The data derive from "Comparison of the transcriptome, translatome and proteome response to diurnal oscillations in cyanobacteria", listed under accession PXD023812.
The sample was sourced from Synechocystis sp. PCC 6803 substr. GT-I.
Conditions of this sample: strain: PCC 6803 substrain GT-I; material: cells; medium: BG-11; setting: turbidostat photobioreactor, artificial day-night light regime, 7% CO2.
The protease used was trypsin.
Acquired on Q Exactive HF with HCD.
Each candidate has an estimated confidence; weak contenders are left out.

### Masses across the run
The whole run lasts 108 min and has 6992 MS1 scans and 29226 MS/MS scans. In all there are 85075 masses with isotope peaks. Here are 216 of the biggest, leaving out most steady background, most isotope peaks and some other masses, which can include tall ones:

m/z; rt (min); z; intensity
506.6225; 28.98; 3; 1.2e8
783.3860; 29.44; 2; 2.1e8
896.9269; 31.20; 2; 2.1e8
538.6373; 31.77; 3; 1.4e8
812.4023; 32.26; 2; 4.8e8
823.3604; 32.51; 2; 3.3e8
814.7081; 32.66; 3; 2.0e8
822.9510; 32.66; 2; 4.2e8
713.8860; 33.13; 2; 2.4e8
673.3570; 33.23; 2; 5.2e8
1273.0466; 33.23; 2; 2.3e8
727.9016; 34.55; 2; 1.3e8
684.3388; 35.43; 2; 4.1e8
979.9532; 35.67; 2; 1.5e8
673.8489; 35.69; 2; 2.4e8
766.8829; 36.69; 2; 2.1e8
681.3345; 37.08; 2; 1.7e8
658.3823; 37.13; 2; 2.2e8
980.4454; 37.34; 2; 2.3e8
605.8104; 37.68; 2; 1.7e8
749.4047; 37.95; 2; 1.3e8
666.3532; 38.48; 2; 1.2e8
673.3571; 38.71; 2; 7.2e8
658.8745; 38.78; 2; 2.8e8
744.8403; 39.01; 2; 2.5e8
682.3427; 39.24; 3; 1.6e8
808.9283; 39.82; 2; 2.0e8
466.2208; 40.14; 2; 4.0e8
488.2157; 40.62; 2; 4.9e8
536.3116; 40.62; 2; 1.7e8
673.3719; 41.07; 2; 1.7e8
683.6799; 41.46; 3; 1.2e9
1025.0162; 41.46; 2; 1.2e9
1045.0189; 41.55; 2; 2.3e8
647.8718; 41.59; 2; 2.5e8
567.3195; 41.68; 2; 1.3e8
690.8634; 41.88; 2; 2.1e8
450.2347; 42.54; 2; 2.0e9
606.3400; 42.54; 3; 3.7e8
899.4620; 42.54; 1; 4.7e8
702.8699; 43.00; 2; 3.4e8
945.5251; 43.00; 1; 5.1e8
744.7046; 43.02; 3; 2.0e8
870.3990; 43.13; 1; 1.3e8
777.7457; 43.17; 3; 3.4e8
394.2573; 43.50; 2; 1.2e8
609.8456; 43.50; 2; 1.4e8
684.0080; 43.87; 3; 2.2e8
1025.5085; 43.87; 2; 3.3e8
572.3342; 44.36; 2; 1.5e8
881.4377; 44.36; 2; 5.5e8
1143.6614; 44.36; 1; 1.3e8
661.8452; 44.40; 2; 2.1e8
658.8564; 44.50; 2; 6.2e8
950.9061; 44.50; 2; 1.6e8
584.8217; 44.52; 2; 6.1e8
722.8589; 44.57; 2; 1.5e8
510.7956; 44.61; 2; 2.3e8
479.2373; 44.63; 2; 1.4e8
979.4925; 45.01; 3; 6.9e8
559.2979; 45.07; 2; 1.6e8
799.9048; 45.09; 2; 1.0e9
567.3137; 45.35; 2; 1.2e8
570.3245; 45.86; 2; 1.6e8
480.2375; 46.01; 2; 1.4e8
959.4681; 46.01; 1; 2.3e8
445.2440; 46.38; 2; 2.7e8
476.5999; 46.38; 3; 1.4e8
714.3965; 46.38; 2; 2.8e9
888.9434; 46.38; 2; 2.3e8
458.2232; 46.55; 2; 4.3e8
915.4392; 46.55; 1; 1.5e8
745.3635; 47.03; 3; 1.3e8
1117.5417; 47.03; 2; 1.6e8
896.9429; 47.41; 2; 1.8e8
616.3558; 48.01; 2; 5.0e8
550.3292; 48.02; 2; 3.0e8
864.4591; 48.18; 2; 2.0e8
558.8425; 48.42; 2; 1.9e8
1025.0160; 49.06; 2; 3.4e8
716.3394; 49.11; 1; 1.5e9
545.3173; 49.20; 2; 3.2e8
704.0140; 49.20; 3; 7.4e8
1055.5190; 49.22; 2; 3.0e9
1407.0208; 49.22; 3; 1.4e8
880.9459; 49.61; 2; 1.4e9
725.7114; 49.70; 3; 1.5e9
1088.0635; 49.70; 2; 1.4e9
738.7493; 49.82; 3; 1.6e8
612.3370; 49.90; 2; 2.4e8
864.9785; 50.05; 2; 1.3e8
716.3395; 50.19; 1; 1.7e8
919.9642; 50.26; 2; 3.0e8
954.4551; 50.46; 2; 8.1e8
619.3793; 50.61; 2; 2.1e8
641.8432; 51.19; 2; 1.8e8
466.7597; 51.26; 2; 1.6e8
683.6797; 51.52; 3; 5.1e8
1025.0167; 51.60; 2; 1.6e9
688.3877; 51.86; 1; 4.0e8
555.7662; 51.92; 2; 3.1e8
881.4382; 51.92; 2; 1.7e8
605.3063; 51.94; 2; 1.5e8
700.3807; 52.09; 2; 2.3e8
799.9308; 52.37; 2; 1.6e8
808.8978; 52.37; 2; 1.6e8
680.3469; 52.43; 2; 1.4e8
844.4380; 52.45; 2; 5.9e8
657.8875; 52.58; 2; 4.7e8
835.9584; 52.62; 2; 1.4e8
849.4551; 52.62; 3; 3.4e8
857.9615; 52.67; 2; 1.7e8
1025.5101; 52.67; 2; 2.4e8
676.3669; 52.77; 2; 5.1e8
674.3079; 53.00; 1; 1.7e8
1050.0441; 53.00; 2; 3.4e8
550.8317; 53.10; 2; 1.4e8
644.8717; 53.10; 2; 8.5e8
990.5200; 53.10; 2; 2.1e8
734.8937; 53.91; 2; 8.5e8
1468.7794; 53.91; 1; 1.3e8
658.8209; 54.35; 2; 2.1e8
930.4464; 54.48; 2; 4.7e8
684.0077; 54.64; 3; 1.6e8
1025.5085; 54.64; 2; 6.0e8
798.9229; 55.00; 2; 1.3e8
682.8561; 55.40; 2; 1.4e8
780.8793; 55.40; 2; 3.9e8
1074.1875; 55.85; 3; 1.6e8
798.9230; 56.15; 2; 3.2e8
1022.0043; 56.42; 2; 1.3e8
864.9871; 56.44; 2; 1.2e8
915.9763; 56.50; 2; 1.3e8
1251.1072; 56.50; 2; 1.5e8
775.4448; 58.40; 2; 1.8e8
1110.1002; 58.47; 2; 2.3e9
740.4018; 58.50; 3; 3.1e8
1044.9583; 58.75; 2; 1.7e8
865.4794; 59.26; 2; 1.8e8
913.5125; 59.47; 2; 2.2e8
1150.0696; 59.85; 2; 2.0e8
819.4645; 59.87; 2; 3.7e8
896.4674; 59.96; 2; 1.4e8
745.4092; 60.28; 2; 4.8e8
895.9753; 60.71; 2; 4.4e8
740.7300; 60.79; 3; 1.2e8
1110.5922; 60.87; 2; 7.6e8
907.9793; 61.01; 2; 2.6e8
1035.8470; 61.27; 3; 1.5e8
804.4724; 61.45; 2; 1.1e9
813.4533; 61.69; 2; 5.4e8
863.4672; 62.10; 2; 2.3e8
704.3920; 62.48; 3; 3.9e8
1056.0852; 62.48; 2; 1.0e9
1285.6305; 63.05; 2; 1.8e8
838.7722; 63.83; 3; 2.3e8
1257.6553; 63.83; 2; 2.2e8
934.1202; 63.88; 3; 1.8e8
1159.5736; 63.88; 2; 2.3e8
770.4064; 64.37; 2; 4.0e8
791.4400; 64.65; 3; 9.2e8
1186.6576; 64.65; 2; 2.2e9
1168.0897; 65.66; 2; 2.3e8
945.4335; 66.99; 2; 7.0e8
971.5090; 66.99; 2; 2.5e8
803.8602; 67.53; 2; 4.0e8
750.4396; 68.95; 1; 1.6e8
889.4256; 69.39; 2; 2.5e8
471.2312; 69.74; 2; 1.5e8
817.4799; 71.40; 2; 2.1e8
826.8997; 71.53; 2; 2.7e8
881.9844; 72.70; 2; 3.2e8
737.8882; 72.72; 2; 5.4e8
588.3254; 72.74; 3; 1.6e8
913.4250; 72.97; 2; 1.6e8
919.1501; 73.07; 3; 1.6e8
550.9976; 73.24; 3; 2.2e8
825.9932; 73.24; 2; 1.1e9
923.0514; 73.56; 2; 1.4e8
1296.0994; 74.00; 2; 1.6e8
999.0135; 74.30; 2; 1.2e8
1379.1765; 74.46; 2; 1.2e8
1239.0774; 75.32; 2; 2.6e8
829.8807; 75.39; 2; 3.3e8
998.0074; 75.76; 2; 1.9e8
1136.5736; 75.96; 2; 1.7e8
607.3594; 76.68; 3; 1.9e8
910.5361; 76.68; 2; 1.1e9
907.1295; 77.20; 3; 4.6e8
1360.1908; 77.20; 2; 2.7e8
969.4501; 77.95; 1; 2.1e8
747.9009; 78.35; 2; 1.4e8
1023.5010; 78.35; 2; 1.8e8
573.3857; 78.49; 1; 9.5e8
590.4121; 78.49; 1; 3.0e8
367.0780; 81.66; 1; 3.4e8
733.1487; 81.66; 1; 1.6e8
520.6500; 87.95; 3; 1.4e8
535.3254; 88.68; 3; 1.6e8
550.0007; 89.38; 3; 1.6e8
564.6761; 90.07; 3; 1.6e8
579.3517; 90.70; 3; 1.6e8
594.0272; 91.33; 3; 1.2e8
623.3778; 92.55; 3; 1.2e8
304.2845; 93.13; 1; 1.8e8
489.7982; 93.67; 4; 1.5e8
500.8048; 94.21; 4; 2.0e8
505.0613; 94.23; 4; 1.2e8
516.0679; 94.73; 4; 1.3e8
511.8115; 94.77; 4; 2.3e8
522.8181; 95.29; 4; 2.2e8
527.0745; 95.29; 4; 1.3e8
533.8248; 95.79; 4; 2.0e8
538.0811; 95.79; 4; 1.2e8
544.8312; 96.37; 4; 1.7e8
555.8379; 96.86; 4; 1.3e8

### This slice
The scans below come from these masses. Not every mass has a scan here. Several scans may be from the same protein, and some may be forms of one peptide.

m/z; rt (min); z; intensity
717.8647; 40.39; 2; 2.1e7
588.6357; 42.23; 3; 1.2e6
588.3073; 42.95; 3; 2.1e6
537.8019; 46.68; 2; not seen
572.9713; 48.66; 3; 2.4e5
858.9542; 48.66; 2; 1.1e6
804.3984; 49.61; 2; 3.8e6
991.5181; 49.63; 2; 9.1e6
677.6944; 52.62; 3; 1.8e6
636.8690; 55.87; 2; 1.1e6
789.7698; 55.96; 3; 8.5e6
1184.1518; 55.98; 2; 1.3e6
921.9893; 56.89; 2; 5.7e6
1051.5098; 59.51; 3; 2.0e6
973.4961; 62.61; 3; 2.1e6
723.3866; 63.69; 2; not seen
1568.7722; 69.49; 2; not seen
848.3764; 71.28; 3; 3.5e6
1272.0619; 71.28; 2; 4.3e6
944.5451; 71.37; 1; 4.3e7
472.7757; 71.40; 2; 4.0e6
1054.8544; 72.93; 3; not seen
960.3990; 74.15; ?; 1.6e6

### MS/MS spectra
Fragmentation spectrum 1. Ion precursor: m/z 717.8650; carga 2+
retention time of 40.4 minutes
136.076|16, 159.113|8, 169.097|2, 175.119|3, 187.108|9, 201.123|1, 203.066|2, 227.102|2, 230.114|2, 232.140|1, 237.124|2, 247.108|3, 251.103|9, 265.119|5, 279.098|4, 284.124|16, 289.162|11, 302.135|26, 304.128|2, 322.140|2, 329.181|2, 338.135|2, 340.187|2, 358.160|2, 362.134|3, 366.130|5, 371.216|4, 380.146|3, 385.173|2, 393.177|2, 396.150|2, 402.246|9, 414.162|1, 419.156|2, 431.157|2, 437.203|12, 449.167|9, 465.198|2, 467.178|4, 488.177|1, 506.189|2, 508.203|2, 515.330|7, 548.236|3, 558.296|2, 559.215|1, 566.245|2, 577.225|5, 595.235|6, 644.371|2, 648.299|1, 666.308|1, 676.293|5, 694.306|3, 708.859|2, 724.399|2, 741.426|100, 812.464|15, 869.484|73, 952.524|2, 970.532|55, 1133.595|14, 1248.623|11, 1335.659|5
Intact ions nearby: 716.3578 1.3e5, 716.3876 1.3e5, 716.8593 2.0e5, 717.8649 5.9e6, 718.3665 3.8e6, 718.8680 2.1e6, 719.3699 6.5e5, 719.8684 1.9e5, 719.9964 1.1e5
Matched peaks: 175.119 (y1 +R), 232.140 (y2 +G), 289.162 (y3 +G), 402.246 (y4 +L), 515.330 (y5 +I), 644.371 (y6 +E), 741.426 (y7 +P), 371.216 (y7++), 812.464 (y8 +A), 869.484 (y9 +G), 970.532 (y10 +T), 1133.595 (y11 +Y), 1248.623 (y12 +D), 1335.659 (y13 +S), 187.108 (b2 +VS), 302.135 (b3 +D), 465.198 (b4 +Y), 566.245 (b5 +T), 694.306 (b7 +GA), 724.399 (y7-NH3), 952.524 (y10-H2O), 558.296 (y11-H2O++), 169.097 (b2-H2O), 284.124 (b3-H2O), 548.236 (b5-H2O), 676.293 (b7-H2O), 159.113 (a2), 437.203 (a4), 666.308 (a7), 708.859 (p-H2O++), 203.066 (internal SD), 227.102 (internal PE), 230.114 (internal TGA), 237.124 (internal YT-CO), 247.108 (internal YT-H2O), 251.103 (internal DY-CO), 265.119 (internal YT), 279.098 (internal DY), 304.128 (internal YTG-H2O), 322.140 (internal YTG), 340.187 (internal PEI), 362.134 (internal DYT-H2O), 366.130 (internal SDY), 380.146 (internal DYT), 393.177 (internal YTGA), 467.178 (internal SDYT), 136.076 (imm. Y)
Best candidate: VSDYTGAPEILGGR
Match confidence: very high

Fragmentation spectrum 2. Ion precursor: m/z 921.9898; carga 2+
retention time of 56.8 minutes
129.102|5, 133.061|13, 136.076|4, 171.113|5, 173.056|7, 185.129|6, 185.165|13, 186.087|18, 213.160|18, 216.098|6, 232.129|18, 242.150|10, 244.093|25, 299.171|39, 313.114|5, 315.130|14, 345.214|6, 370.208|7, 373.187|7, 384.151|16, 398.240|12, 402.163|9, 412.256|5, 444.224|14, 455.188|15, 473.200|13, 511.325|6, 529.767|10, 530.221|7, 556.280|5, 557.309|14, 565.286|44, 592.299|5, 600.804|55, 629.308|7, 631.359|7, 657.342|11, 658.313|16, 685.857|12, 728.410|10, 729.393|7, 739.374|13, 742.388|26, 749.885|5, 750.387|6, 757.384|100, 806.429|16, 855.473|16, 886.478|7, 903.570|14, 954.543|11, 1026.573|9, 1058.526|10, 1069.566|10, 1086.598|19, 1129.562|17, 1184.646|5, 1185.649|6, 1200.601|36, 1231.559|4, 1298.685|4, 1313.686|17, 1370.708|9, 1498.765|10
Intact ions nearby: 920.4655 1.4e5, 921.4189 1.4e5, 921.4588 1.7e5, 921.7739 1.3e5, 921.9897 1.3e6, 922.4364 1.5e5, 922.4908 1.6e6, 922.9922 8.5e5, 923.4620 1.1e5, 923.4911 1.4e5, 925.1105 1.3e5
Matched peaks: 133.061 (y1 +N), 232.129 (y2 +V), 345.214 (y3 +I), 1086.598 (y11), 173.056 (b2 +DG), 244.093 (b3 +A), 315.130 (b4 +A), 402.163 (b5 +S), 473.200 (b6 +A), 530.221 (b7 +G), 658.313 (b8 +K), 757.384 (b9 +V), 1058.526 (b12 +PGF), 529.767 (b12++), 1129.562 (b13 +A), 565.286 (b13++), 1200.601 (b14 +A), 600.804 (b14++), 1313.686 (b15 +L), 657.342 (b15++), 1370.708 (b16 +G), 685.857 (b16++), 1498.765 (b17 +Q), 749.885 (b17++), 806.429 (b18++ +I), 1069.566 (y11-NH3), 855.473 (y19-H2O++), 384.151 (b5-H2O), 455.188 (b6-H2O), 739.374 (b9-H2O), 556.280 (b13-H2O++), 216.098 (a3), 729.393 (a9), 171.113 (internal LG), 185.129 (internal AL), 185.165 (internal IV-CO), 186.087 (internal GQ), 213.160 (internal IV), 242.150 (internal QI), 299.171 (internal LGQ), 370.208 (internal ALGQ), 373.187 (internal PGFA), 398.240 (internal GQIV), 412.256 (internal LGQI), 444.224 (internal PGFAA), 557.309 (internal PGFAAL), 750.387 (b17++ isotope)
Best candidate: DGAASAGKVPGFAALGQIVN
Match confidence: very high

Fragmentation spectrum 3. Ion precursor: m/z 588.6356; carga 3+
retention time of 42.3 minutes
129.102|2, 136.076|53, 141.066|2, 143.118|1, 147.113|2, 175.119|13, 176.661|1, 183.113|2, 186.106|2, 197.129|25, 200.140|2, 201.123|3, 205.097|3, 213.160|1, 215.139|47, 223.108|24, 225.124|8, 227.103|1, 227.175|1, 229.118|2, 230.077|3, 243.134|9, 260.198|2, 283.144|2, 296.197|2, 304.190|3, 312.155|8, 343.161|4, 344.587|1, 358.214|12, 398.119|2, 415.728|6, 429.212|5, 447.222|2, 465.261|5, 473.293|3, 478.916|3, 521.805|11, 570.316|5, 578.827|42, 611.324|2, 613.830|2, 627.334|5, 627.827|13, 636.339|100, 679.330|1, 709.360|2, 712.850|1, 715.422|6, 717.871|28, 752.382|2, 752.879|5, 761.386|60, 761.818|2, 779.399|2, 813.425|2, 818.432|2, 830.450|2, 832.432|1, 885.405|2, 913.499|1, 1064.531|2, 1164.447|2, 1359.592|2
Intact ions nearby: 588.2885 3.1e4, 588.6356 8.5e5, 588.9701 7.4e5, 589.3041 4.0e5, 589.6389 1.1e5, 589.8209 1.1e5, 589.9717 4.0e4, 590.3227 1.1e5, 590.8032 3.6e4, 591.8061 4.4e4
Matched peaks: 175.119 (y1 +R), 473.293 (y4 +AAR), 715.422 (y6 +LE), 358.214 (y6++), 830.450 (y7 +D), 415.728 (y7++), 465.261 (y8++ +V), 521.805 (y9++ +L), 578.827 (y10++ +N), 636.339 (y11++ +N[Deamidated]), 717.871 (y12++ +Y), 478.916 (y12+++), 761.386 (y13++ +S), 243.134 (b2 +EL), 813.425 (y7-NH3), 570.316 (y10-NH3++), 627.334 (y11-H2O++), 627.827 (y11-NH3++), 709.360 (y12-NH3++), 752.382 (y13-H2O++), 752.879 (y13-NH3++), 225.124 (b2-H2O), 312.155 (b3-H2O), 215.139 (a2), 183.113 (internal LS-H2O), 201.123 (internal LS), 213.160 (internal LV), 229.118 (internal DL), 230.077 (internal N[Deamidated]N), 343.161 (internal N[Deamidated]NL), 136.076 (imm. Y)
Best candidate: ELSYN[Deamidated]NLVDLEAARR
Match confidence: very high

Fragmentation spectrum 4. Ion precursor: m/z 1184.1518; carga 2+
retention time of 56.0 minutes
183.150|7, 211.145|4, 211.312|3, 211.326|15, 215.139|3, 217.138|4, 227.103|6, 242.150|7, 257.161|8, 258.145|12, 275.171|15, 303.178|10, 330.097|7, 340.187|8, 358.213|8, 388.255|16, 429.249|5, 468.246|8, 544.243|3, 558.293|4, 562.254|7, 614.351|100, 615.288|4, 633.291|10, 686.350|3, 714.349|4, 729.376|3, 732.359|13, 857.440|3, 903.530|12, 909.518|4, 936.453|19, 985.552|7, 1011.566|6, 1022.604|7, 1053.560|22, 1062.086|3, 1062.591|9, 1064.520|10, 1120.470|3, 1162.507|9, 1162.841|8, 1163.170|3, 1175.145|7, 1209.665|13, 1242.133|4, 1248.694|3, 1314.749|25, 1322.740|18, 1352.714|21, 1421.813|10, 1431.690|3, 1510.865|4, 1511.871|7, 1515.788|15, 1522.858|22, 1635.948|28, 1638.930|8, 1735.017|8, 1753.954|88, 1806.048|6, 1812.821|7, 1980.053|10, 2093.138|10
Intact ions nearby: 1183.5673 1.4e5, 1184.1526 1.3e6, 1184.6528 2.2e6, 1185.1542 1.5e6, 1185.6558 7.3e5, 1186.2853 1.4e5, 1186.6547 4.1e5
Matched peaks: 275.171 (y2 +QK), 388.255 (y3 +L), 614.351 (y5 +PE), 729.376 (y6 +D), 857.440 (y7 +Q), 1053.560 (y9 +PV), 1209.665 (y10 +R), 1322.740 (y11 +L), 1421.813 (y12 +V), 1522.858 (y13 +T), 1635.948 (y14 +L), 1735.017 (y15 +V), 1806.048 (y16 +A), 903.530 (y16++), 1011.566 (y18++ +TD), 1062.086 (y19++ +T), 562.254 (b5), 633.291 (b6 +A), 732.359 (b7 +V), 1314.749 (b12), 1510.865 (b14 +PV), 1638.930 (b15 +Q), 1753.954 (b16 +D), 1980.053 (b18 +PE), 2093.138 (b19 +L), 257.161 (y2-H2O), 258.145 (y2-NH3), 544.243 (b5-H2O), 615.288 (b6-H2O), 714.349 (b7-H2O), 217.138 (a2), 1175.145 (p-H2O++), 215.139 (internal LT), 227.103 (internal PE), 242.150 (internal LQ), 340.187 (internal PEL), 468.246 (internal PELQ)
Best candidate: MLTTDAVLTVLRPVQDPELQK
Match confidence: very high

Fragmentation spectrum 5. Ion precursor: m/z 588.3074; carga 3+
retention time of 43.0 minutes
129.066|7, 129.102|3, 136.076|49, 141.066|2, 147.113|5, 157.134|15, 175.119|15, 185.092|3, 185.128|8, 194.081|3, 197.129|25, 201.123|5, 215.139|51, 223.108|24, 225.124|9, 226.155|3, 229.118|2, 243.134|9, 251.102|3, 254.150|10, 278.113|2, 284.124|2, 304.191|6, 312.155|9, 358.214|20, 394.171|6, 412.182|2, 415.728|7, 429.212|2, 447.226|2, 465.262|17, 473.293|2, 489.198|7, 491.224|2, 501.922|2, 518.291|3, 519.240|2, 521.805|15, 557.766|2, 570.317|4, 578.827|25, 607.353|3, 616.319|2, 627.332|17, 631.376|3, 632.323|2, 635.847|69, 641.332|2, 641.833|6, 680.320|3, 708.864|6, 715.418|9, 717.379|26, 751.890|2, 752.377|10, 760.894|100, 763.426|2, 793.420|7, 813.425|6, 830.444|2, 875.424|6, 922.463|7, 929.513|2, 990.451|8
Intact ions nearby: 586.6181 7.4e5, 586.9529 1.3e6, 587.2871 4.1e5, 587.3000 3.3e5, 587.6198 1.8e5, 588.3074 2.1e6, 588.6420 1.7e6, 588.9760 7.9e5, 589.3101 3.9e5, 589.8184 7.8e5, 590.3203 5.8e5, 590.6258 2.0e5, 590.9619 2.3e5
Against scan 3, the neutral mass is about 0.98 Da lighter. Recurring here: that scan's y4, y6, y6++, y7, y7++, y8++, y9++ and y10++. Moved by the same mass, divided by the ion's charge: scan 3's y11++ to 635.847, y12++ to 717.379, y13++ to 760.894.
Matched peaks: 175.119 (y1 +R), 473.293 (y4 +AAR), 715.418 (y6 +LE), 358.214 (y6++), 830.444 (y7 +D), 415.728 (y7++), 929.513 (y8 +V), 465.262 (y8++), 521.805 (y9++ +L), 578.827 (y10++ +N), 635.847 (y11++ +N), 717.379 (y12++ +Y), 760.894 (y13++ +S), 243.134 (b2 +EL), 813.425 (y7-NH3), 570.317 (y10-NH3++), 627.332 (y11-NH3++), 708.864 (y12-NH3++), 751.890 (y13-H2O++), 752.377 (y13-NH3++), 225.124 (b2-H2O), 312.155 (b3-H2O), 215.139 (a2), 201.123 (internal LS), 223.108 (internal SY-CO), 229.118 (internal DL), 251.102 (internal SY), 278.113 (internal YN), 136.076 (imm. Y)
Best candidate: ELSYNNLVDLEAARR
Match confidence: very high

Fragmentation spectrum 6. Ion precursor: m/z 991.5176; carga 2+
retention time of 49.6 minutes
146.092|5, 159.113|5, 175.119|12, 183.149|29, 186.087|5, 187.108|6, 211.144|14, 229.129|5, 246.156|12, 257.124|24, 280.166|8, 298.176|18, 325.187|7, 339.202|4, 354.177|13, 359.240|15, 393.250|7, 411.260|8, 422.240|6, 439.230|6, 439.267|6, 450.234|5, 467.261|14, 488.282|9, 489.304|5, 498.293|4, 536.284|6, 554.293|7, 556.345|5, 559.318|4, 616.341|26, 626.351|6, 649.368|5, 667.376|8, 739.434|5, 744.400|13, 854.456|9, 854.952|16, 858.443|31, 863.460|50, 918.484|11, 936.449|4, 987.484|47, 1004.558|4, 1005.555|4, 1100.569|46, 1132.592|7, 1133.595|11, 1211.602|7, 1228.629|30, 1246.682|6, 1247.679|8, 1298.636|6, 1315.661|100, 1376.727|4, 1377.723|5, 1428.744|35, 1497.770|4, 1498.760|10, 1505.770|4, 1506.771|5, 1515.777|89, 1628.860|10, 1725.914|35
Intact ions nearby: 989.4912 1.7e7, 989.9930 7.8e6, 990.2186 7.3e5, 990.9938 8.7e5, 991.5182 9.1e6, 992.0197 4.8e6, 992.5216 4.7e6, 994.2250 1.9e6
Matched peaks: 175.119 (y1 +R), 246.156 (y2 +A), 359.240 (y3 +L), 488.282 (y4 +E), 559.318 (y5 +A), 616.341 (y6 +G), 744.400 (y7 +Q), 858.443 (y8 +N), 987.484 (y9 +E), 1100.569 (y10 +L), 1228.629 (y11 +Q), 1315.661 (y12 +S), 1428.744 (y13 +L), 1515.777 (y14 +S), 1628.860 (y15 +I), 1725.914 (y16 +P), 863.460 (y16++), 257.124 (b3 +AGQ), 354.177 (b4 +P), 467.261 (b5 +I), 554.293 (b6 +S), 667.376 (b7 +L), 1211.602 (y11-NH3), 1298.636 (y12-NH3), 1497.770 (y14-H2O), 1498.760 (y14-NH3), 854.456 (y16-H2O++), 854.952 (y16-NH3++), 918.484 (y17-H2O++), 450.234 (b5-NH3), 536.284 (b6-H2O), 649.368 (b7-H2O), 229.129 (a3), 439.267 (a5), 183.149 (internal PI-CO), 186.087 (internal GQ), 211.144 (internal PI), 280.166 (internal PIS-H2O), 298.176 (internal PIS), 339.202 (internal QPI), 411.260 (internal PISL), 498.293 (internal PISLS), 626.351 (internal PISLSQ)
Best candidate: AGQPISLSQLENQGAELAR
Match confidence: very high

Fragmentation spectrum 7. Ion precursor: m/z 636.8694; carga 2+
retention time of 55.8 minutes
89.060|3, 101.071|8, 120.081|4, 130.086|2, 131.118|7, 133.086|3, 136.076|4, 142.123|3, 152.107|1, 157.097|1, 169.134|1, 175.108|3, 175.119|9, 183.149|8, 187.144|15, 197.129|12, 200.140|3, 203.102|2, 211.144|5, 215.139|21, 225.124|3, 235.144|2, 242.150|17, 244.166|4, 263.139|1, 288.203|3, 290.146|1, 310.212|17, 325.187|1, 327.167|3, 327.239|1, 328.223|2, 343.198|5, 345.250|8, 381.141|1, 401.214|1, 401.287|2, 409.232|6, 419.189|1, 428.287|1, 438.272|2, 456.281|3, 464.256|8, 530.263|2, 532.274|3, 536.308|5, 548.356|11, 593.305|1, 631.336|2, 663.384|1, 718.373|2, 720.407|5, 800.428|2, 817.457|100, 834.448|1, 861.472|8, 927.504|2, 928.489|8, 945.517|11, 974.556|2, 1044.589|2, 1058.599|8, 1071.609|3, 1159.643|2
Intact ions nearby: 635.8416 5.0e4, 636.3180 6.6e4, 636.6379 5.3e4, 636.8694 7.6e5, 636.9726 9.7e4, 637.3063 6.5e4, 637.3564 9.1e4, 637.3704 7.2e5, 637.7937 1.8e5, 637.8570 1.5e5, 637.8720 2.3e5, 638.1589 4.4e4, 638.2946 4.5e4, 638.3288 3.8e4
Matched peaks: 175.119 (y1 +R), 288.203 (y2 +I), 401.287 (y3 +L), 548.356 (y4 +F), 663.384 (y5 +D), 720.407 (y6 +G), 817.457 (y7 +P), 409.232 (y7++), 945.517 (y8 +Q), 1058.599 (y9 +L), 1159.643 (y10 +T), 215.139 (b2 +LT), 328.223 (b3 +L), 456.281 (b4 +Q), 800.428 (y7-NH3), 927.504 (y8-H2O), 928.489 (y8-NH3), 464.256 (y8-H2O++), 197.129 (b2-H2O), 310.212 (b3-H2O), 438.272 (b4-H2O), 536.308 (b5-NH3), 187.144 (a2), 428.287 (a4), 242.150 (internal LQ), 325.187 (internal TLQ-H2O), 343.198 (internal TLQ), 530.263 (internal PGDFL), 101.071 (imm. Q), 120.081 (imm. F)
Best candidate: LTLQPGDFLIR
Match confidence: very high

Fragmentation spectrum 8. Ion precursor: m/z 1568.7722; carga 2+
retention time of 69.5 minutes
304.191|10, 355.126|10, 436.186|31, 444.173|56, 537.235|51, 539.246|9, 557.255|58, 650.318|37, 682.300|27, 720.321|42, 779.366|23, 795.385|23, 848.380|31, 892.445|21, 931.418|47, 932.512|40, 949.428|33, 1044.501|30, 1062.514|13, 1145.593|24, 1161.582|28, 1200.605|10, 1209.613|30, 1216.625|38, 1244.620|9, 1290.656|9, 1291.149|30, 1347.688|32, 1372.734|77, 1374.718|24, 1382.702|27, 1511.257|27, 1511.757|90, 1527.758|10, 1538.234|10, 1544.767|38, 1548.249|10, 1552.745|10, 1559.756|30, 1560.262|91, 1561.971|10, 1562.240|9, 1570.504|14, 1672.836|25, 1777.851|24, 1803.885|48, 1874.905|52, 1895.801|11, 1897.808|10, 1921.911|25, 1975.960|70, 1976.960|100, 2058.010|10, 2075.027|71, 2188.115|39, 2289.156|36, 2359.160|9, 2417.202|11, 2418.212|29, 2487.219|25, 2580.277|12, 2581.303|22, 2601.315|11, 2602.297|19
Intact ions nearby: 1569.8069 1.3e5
Matched peaks: 436.186 (y3 +C[Carbamidomethyl]EK), 537.235 (y4 +T), 650.318 (y5 +L), 779.366 (y6 +E), 892.445 (y7 +L), 1216.625 (y10 +PQV), 1372.734 (y11 +R), 1544.767 (y13 +GD), 1672.836 (y14 +Q), 1803.885 (y15 +M), 1874.905 (y16 +A), 1975.960 (y17 +T), 2075.027 (y18 +V), 2188.115 (y19 +I), 2289.156 (y20 +T), 2417.202 (y21 +Q), 2580.277 (y22 +Y), 1290.656 (y22++), 1382.702 (y24++ +AL), 1511.257 (y27++ +GAE), 444.173 (b5), 557.255 (b6 +L), 720.321 (b7 +Y), 848.380 (b8 +Q), 949.428 (b9 +T), 1062.514 (b10 +I), 1161.582 (b11 +V), 2487.219 (b23), 1527.758 (y13-NH3), 2058.010 (y18-NH3), 1200.605 (y21-NH3++), 355.126 (b4-H2O), 539.246 (b6-H2O), 931.418 (b9-H2O), 1044.501 (b10-H2O), 1244.620 (b12-H2O), 1559.756 (p-H2O++), 1560.262 (p-NH3++), 1511.757 (y27++ isotope), 1976.960 (y17 isotope), 2418.212 (y21 isotope)
Best candidate: DGAEALYQTIVTAMQGDRPQVLELTC[Carbamidomethyl]EK
Match confidence: very high

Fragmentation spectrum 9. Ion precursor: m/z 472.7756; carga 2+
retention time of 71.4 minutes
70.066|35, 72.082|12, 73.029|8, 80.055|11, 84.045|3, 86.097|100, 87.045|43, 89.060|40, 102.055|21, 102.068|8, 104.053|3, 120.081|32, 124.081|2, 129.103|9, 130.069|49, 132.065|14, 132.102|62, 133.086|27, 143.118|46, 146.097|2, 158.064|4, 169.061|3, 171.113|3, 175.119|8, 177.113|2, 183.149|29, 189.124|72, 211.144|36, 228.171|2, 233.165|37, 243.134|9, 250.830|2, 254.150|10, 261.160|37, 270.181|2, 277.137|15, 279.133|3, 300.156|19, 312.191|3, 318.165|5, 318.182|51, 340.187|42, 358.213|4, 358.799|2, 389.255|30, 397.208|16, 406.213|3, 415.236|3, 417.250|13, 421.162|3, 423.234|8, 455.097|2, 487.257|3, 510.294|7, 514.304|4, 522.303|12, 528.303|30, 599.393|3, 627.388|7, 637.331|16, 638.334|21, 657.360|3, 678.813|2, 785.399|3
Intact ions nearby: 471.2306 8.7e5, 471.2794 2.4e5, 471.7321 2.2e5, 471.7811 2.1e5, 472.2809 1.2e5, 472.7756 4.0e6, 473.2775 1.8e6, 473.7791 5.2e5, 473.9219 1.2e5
Matched peaks: 132.102 (y1 +L), 189.124 (y2 +G), 318.165 (y3 +E), 528.303 (y5 +PL), 261.160 (b2 +FL), 318.182 (b3 +G), 417.250 (b4 +V), 514.304 (b5 +P), 627.388 (b6 +L), 171.113 (y2-H2O), 300.156 (y3-H2O), 510.294 (y5-H2O), 233.165 (a2), 389.255 (a4), 599.393 (a6), 183.149 (internal PL-CO), 211.144 (internal PL), 243.134 (internal LE), 254.150 (internal GVP), 270.181 (internal LGV), 340.187 (internal PLE), 397.208 (internal PLEG), 70.066 (imm. P), 72.082 (imm. V), 84.045 (imm. E-H2O), 86.097 (imm. L/I), 102.055 (imm. E), 120.081 (imm. F)
Best candidate: FLGVPLEGL
Match confidence: very high

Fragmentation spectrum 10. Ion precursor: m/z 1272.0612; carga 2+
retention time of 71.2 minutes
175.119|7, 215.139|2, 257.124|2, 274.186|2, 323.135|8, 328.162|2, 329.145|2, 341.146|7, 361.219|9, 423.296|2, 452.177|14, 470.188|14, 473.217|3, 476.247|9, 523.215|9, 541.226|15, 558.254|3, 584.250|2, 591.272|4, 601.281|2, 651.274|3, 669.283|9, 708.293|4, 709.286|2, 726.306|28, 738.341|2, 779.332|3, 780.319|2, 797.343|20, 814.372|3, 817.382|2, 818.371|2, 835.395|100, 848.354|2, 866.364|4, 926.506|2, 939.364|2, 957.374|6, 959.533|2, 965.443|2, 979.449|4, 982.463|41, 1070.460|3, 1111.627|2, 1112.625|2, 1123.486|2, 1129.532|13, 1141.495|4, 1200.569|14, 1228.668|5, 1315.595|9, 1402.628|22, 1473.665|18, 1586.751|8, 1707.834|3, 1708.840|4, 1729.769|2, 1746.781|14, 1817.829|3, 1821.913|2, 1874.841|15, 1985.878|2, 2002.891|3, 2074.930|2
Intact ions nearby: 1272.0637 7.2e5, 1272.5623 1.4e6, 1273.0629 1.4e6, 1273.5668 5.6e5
Matched peaks: 175.119 (y1 +R), 274.186 (y2 +V), 361.219 (y3 +S), 476.247 (y4 +D), 591.272 (y5 +D), 738.341 (y6 +F), 835.395 (y7 +P), 982.463 (y8 +F), 1129.532 (y9 +F), 1200.569 (y10 +A), 1315.595 (y11 +D), 1402.628 (y12 +S), 1473.665 (y13 +A), 1586.751 (y14 +L), 1746.781 (y15 +C[Carbamidomethyl]), 1817.829 (y16 +A), 1874.841 (y17 +G), 2002.891 (y18 +Q), 341.146 (b4), 470.188 (b5 +E), 541.226 (b6 +A), 669.283 (b7 +Q), 726.306 (b8 +G), 797.343 (b9 +A), 957.374 (b10 +C[Carbamidomethyl]), 1070.460 (b11 +L), 1141.495 (b12 +A), 817.382 (y7-H2O), 818.371 (y7-NH3), 965.443 (y8-NH3), 1985.878 (y18-NH3), 323.135 (b4-H2O), 452.177 (b5-H2O), 523.215 (b6-H2O), 651.274 (b7-H2O), 708.293 (b8-H2O), 709.286 (b8-NH3), 779.332 (b9-H2O), 780.319 (b9-NH3), 939.364 (b10-H2O), 1123.486 (b12-H2O), 257.124 (internal AQG), 328.162 (internal AQGA), 329.145 (internal EAQ)
Best candidate: [Gln->pyro-Glu]-QAGTEAQGAC[Carbamidomethyl]LASDAFFPFDDSVR
Match confidence: very high

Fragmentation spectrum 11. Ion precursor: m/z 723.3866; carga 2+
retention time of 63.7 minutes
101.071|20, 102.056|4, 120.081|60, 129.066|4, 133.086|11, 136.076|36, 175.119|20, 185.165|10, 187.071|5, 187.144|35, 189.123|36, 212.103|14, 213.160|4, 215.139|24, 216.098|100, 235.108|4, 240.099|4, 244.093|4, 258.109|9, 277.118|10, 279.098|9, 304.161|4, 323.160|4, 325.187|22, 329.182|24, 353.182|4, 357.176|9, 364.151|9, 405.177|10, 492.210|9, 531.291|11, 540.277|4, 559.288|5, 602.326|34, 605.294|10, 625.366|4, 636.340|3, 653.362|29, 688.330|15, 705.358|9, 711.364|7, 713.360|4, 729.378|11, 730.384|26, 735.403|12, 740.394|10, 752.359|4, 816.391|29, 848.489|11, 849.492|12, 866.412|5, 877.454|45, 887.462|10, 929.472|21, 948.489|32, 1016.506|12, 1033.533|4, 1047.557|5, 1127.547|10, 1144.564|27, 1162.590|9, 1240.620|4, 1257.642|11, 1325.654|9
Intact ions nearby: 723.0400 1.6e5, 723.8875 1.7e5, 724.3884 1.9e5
Matched peaks: 189.123 (y2 +VA), 216.098 (b2 +TN), 329.182 (b3 +I), 540.277 (b5 +PN), 653.362 (b6 +I), 740.394 (b7 +S), 887.462 (b8 +F), 1016.506 (b9 +E), 1144.564 (b10 +Q), 1257.642 (b11 +I), 636.340 (b6-NH3), 1127.547 (b10-NH3), 1240.620 (b11-NH3), 625.366 (a6), 325.187 (internal NIP), 364.151 (internal SFE), 405.177 (internal FEQ), 492.210 (internal SFEQ), 559.288 (internal PNISF), 688.330 (internal PNISFE), 101.071 (imm. Q), 102.056 (imm. E), 120.081 (imm. F)
Best candidate: TNIPNISFEQIVA
Match confidence: very high

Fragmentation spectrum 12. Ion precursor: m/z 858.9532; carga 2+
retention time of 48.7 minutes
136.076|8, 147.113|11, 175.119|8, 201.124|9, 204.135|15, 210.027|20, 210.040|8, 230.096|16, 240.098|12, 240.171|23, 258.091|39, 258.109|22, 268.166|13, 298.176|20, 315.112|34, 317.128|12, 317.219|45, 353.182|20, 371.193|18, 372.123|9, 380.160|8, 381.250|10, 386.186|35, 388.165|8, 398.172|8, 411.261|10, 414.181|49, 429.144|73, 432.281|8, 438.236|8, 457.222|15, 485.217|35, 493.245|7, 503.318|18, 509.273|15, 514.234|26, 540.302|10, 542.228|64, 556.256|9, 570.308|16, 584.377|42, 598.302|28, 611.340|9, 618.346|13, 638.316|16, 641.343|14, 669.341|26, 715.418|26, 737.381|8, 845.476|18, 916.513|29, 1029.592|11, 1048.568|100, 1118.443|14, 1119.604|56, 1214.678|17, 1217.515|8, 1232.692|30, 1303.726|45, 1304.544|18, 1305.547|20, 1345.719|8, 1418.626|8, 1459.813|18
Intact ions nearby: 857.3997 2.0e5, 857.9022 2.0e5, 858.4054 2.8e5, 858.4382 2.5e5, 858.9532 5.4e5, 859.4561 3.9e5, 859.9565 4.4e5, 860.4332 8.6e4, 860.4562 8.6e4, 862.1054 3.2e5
Matched peaks: 147.113 (y1 +K), 438.236 (y3 +YQ), 509.273 (y4 +A), 638.316 (y5 +E), 737.381 (y6 +V), 1048.568 (y9 +PTL), 1119.604 (y10 +A), 1232.692 (y11 +L), 1303.726 (y12 +A), 1459.813 (y14 +GV), 258.091 (b2 +PC[Carbamidomethyl]), 315.112 (b3 +G), 414.181 (b4 +V), 485.217 (b5 +A), 598.302 (b6 +L), 669.341 (b7 +A), 1214.678 (y11-H2O), 230.096 (a2), 386.186 (a4), 457.222 (a5), 570.308 (a6), 641.343 (a7), 317.128 (internal C[Carbamidomethyl]GV), 388.165 (internal C[Carbamidomethyl]GVA), 411.261 (internal PTLV), 540.302 (internal PTLVE), 611.340 (internal PTLVEA), 136.076 (imm. Y)
Best candidate: PC[Carbamidomethyl]GVALAPTLVEAYQK
Match confidence: very high

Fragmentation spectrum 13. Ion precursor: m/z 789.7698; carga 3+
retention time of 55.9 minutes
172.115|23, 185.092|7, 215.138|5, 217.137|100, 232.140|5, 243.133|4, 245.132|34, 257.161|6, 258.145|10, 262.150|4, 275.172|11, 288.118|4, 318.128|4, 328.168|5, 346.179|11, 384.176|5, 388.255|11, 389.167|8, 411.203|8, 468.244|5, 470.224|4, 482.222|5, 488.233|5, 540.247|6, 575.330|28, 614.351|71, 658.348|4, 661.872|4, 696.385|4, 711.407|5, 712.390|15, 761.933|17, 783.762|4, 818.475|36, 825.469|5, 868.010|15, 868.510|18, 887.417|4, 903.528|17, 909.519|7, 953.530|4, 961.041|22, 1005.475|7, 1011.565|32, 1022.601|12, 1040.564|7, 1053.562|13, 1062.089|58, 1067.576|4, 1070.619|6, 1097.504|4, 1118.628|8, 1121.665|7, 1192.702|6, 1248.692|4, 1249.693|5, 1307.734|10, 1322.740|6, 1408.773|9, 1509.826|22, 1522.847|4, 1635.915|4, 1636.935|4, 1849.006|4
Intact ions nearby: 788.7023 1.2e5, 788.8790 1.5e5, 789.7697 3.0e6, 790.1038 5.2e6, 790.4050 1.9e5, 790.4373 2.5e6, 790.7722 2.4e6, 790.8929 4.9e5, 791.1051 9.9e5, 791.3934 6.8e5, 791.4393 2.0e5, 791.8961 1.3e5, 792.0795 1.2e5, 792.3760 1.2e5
The same neutral mass as scan 4, at another charge and at about the same time. Shared peaks include that scan's y3, y5, y9, y11, y13, y16++, y18++ and y19++.
Matched peaks: 275.172 (y2 +QK), 388.255 (y3 +L), 614.351 (y5 +PE), 1053.562 (y9), 1322.740 (y11 +LR), 661.872 (y11++), 711.407 (y12++ +V), 1522.847 (y13 +T), 761.933 (y13++), 818.475 (y14++ +L), 868.010 (y15++ +V), 903.528 (y16++ +A), 961.041 (y17++ +D), 1011.565 (y18++ +T), 1062.089 (y19++ +T), 1118.628 (y20++ +L), 245.132 (b2 +ML), 346.179 (b3 +T), 257.161 (y2-H2O), 258.145 (y2-NH3), 328.168 (b3-H2O), 217.137 (a2), 783.762 (p-H2O+++), 215.138 (internal LT), 243.133 (internal EL), 288.118 (internal TDA), 318.128 (internal TTD), 389.167 (internal TTDA), 468.244 (internal PELQ), 868.510 (y15++ isotope)
Best candidate: MLTTDAVLTVLRPVQDPELQK
Match confidence: very high

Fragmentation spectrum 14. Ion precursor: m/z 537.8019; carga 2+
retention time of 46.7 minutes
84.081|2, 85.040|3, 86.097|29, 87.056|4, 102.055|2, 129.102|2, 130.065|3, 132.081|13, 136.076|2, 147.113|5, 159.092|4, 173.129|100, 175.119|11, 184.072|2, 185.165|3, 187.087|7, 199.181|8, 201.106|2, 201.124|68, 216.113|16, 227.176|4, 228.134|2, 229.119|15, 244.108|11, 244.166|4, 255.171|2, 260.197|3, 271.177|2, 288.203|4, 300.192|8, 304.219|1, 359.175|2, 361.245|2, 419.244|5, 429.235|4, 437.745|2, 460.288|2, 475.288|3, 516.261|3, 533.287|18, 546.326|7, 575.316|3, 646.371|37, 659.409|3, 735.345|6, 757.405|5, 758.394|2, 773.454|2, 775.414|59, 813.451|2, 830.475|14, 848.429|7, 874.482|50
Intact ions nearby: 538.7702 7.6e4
Matched peaks: 175.119 (y1 +R), 288.203 (y2 +I), 419.244 (y3 +M), 533.287 (y4 +N), 646.371 (y5 +L), 775.414 (y6 +E), 874.482 (y7 +V), 437.745 (y7++), 201.124 (b2 +SL), 300.192 (b3 +V), 429.235 (b4 +E), 271.177 (y2-NH3), 516.261 (y4-NH3), 757.405 (y6-H2O), 758.394 (y6-NH3), 173.129 (a2), 228.134 (internal LN), 229.119 (internal VE), 359.175 (internal LNM), 86.097 (imm. L/I), 87.056 (imm. N), 102.055 (imm. E)
Best candidate: SLVELNMIR
Match confidence: very high

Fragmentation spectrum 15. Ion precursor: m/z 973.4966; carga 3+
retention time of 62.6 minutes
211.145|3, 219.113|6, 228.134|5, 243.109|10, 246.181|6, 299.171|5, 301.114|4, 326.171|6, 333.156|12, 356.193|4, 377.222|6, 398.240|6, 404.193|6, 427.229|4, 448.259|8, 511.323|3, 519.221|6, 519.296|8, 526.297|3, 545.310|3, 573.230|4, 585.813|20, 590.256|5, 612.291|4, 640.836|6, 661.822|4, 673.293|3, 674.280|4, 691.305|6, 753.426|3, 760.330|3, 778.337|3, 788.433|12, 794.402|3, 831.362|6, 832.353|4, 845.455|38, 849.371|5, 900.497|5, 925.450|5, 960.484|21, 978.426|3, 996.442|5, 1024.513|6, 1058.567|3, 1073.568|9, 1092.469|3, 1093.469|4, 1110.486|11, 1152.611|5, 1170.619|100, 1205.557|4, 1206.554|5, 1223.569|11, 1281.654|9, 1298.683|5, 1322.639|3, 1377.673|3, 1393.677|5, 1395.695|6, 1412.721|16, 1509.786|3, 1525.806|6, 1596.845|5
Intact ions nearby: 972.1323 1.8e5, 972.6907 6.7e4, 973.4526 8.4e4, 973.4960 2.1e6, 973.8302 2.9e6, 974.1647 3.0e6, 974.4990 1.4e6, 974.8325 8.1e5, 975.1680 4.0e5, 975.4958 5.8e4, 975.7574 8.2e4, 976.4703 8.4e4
Matched peaks: 246.181 (y2 +VK), 377.222 (y3 +M), 448.259 (y4 +A), 519.296 (y5 +A), 788.433 (y8 +PTA), 845.455 (y9 +G), 960.484 (y10 +D), 1073.568 (y11 +L), 1170.619 (y12 +P), 585.813 (y12++), 1298.683 (y13 +Q), 1412.721 (y14 +N), 1525.806 (y15 +L), 1596.845 (y16 +A), 219.113 (b2 +AF), 333.156 (b3 +N), 404.193 (b4 +A), 519.221 (b5 +D), 590.256 (b6 +A), 691.305 (b7 +T), 778.337 (b8 +S), 849.371 (b9 +A), 996.442 (b10 +F), 1110.486 (b12 +GG), 1223.569 (b13 +I), 1322.639 (b14 +V), 1393.677 (b15 +A), 1152.611 (y12-H2O), 1281.654 (y13-NH3), 640.836 (y13-H2O++), 1395.695 (y14-NH3), 573.230 (b6-NH3), 673.293 (b7-H2O), 674.280 (b7-NH3), 760.330 (b8-H2O), 831.362 (b9-H2O), 832.353 (b9-NH3), 978.426 (b10-H2O), 1092.469 (b12-H2O), 1093.469 (b12-NH3), 1205.557 (b13-H2O), 1206.554 (b13-NH3), 211.145 (internal PL), 228.134 (internal LN), 243.109 (internal NQ), 299.171 (internal ALN), 301.114 (internal NAD), 326.171 (internal PLD), 356.193 (internal LNQ), 398.240 (internal VALN), 427.229 (internal ALNQ)
Best candidate: AFNADATSAFGGIVALNQPLDGPTAAAMVK
Match confidence: very high

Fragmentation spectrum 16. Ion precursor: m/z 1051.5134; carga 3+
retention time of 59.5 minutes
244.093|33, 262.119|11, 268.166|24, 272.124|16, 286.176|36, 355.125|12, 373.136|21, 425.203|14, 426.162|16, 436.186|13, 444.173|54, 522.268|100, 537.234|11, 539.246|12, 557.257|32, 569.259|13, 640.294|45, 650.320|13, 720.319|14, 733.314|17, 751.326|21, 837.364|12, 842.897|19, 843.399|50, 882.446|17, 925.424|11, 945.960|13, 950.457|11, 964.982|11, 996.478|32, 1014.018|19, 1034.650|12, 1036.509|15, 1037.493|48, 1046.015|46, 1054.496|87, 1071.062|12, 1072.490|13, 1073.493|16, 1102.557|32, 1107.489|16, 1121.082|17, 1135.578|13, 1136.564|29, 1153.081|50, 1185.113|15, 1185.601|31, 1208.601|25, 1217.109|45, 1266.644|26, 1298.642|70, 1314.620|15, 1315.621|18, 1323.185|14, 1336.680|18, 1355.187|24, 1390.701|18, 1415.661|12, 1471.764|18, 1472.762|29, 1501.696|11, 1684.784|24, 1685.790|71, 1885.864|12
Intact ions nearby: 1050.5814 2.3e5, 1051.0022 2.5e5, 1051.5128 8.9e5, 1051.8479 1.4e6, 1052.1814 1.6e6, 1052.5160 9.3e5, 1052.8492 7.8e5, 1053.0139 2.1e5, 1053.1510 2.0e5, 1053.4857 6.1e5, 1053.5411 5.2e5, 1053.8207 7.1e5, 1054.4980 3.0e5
Against scan 8, the neutral mass is about 15.99 Da heavier. The peaks in common include scan 8's b5, b6, b7, y3, y4 and y5. Moved by the same mass, divided by the ion's charge: scan 8's y22++ to 1298.642, y24++ to 1390.701.
Matched peaks: 436.186 (y3 +C[Carbamidomethyl]EK), 537.234 (y4 +T), 650.320 (y5 +L), 945.960 (y16++), 996.478 (y17++ +T), 1046.015 (y18++ +V), 1102.557 (y19++ +I), 1153.081 (y20++ +T), 1217.109 (y21++ +Q), 1298.642 (y22++ +Y), 1355.187 (y23++ +L), 1390.701 (y24++ +A), 244.093 (b3 +DGA), 373.136 (b4 +E), 444.173 (b5 +A), 557.257 (b6 +L), 720.319 (b7 +Y), 1014.018 (y18-CH4SO++), 1037.493 (y18-NH3++), 1121.082 (y20-CH4SO++), 1185.113 (y21-CH4SO++), 1208.601 (y21-NH3++), 1266.644 (y22-CH4SO++), 1323.185 (y23-CH4SO++), 355.125 (b4-H2O), 426.162 (b5-H2O), 539.246 (b6-H2O), 272.124 (internal AEA)
Best candidate: DGAEALYQTIVTAM[Oxidation]QGDRPQVLELTC[Carbamidomethyl]EK
Match confidence: high
Probable co-eluting peptide: VVSMPSWELFETQDAAYK, 2+, precursor 1051.00. Ions: 286.176 (b3), 925.424 (y8), 1072.490 (y9), 1314.620 (y11), 1684.784 (y14)

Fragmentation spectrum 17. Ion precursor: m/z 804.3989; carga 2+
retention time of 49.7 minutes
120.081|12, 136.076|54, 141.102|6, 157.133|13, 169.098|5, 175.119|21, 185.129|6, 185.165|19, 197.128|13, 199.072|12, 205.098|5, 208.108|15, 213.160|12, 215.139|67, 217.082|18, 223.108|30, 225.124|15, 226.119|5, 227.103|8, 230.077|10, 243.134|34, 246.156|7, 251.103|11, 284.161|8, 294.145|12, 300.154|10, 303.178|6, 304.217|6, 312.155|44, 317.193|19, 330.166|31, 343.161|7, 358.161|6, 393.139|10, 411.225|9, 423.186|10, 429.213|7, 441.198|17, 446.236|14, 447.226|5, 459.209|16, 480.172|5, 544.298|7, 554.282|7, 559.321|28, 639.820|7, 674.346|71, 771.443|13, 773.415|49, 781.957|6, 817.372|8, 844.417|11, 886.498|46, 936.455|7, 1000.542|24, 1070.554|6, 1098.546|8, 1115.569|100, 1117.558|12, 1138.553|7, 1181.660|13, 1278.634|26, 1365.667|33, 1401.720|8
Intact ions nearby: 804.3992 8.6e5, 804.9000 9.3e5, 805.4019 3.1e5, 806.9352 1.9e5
Compared with scan 3, the neutral mass is about 156.10 Da lighter. The peaks in common include scan 3's b2 and y1. Shifted by that mass, divided by the ion's charge: that scan's y4 to 317.193 (y3 here), y6 to 559.321 (y5 here), y7 to 674.346 (y6 here), y12++ to 639.820 (y11++ here).
Matched peaks: 175.119 (y1 +R), 246.156 (y2 +A), 317.193 (y3 +A), 446.236 (y4 +E), 559.321 (y5 +L), 674.346 (y6 +D), 773.415 (y7 +V), 886.498 (y8 +L), 1000.542 (y9 +N), 1115.569 (y10 +N[Deamidated]), 1278.634 (y11 +Y), 639.820 (y11++), 1365.667 (y12 +S), 243.134 (b2 +EL), 330.166 (b3 +S), 429.213 (y4-NH3), 1098.546 (y10-NH3), 225.124 (b2-H2O), 312.155 (b3-H2O), 817.372 (b7-H2O), 215.139 (a2), 185.165 (internal LV-CO), 213.160 (internal LV), 223.108 (internal SY-CO), 230.077 (internal N[Deamidated]N), 251.103 (internal SY), 343.161 (internal N[Deamidated]NL), 358.161 (internal DLE), 393.139 (internal YN[Deamidated]N), 480.172 (internal SYN[Deamidated]N), 136.076 (imm. Y)
Best candidate: ELSYN[Deamidated]NLVDLEAAR
Match confidence: very high

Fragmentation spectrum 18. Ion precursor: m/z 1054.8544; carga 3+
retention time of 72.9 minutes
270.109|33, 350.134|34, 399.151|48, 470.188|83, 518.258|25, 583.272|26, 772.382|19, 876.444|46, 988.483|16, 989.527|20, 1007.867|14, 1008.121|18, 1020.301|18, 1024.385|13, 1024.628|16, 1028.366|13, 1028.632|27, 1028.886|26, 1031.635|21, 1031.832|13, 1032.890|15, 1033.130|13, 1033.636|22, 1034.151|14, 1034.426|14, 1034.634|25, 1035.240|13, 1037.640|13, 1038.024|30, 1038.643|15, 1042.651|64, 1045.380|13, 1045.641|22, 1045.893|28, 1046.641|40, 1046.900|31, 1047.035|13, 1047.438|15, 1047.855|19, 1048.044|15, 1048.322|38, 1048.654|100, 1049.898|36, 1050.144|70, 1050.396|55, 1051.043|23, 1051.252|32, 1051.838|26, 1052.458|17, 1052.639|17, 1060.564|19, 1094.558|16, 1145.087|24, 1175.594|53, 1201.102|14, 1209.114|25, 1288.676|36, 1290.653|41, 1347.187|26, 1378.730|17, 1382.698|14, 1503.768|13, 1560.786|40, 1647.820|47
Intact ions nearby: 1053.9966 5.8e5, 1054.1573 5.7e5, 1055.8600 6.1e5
Matched peaks: 988.483 (y17++), 1038.024 (y18++ +V), 1094.558 (y19++ +I), 1145.087 (y20++ +T), 1209.114 (y21++ +Q), 1290.653 (y22++ +Y), 1347.187 (y23++ +L), 1382.698 (y24++ +A), 270.109 (b3 +[Delta:H(2)C(2)]-DGA), 399.151 (b4 +E), 470.188 (b5 +A), 583.272 (b6 +L)
Best candidate: [Delta:H(2)C(2)]-DGAEALYQTIVTAMQGDRPQVLELTC[Carbamidomethyl]EK
Match confidence: very low

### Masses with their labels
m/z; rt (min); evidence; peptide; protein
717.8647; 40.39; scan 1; VSDYTGAPEILGGR; purH
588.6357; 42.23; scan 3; ELSYN[Deamidated]NLVDLEAARR; purH
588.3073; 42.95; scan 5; ELSYNNLVDLEAARR; purH
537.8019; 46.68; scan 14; SLVELNMIR; mrp
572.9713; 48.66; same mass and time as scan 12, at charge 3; PC[Carbamidomethyl]GVALAPTLVEAYQK; purH
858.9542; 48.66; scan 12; PC[Carbamidomethyl]GVALAPTLVEAYQK; purH
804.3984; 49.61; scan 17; ELSYN[Deamidated]NLVDLEAAR; purH
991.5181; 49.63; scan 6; AGQPISLSQLENQGAELAR; ycf4
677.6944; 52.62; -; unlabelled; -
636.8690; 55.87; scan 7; LTLQPGDFLIR; Sll0524 protein (Q55521)
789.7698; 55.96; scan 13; MLTTDAVLTVLRPVQDPELQK; mrp
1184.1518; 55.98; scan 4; MLTTDAVLTVLRPVQDPELQK; mrp
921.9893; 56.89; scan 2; DGAASAGKVPGFAALGQIVN; ssl1972
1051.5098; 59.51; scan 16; DGAEALYQTIVTAM[Oxidation]QGDRPQVLELTC[Carbamidomethyl]EK; ssl1972
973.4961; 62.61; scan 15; AFNADATSAFGGIVALNQPLDGPTAAAMVK; purH
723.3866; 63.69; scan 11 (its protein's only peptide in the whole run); TNIPNISFEQIVA; Ssr1768 protein (P72917) (rests on one peptide)
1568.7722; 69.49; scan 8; DGAEALYQTIVTAMQGDRPQVLELTC[Carbamidomethyl]EK; ssl1972
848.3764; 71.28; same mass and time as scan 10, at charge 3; [Gln->pyro-Glu]-QAGTEAQGAC[Carbamidomethyl]LASDAFFPFDDSVR; purH
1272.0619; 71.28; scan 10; [Gln->pyro-Glu]-QAGTEAQGAC[Carbamidomethyl]LASDAFFPFDDSVR; purH
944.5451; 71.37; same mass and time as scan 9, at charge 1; FLGVPLEGL; ycf4
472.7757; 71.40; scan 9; FLGVPLEGL; ycf4
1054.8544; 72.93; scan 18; [Delta:H(2)C(2)]-DGAEALYQTIVTAMQGDRPQVLELTC[Carbamidomethyl]EK (only a guess); ssl1972, if the peptide is right
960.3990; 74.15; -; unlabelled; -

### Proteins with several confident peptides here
- Scans 1, 3, 5, 10, 12, 15 and 17: 6 peptides of Bifunctional purine biosynthesis protein PurH (purH, P74741). These scans cover residues 50-63, 244-258, 278-323 and 445-468 of its 511 residues.
- Scans 2, 8 and 16: 2 peptides of UPF0367 protein ssl1972 (ssl1972, P72925). These scans cover residues 23-50 and 72-91 of its 93 residues. Scan 18 may belong here too.
- Scans 4, 13 and 14: 2 peptides of Iron-sulfur cluster carrier protein (mrp, P53383). These scans cover residues 1-30 of its 353 residues.
- Scans 6 and 9: 2 peptides of Photosystem I assembly protein Ycf4 (ycf4, P72705). These scans cover residues 161-188 of its 188 residues.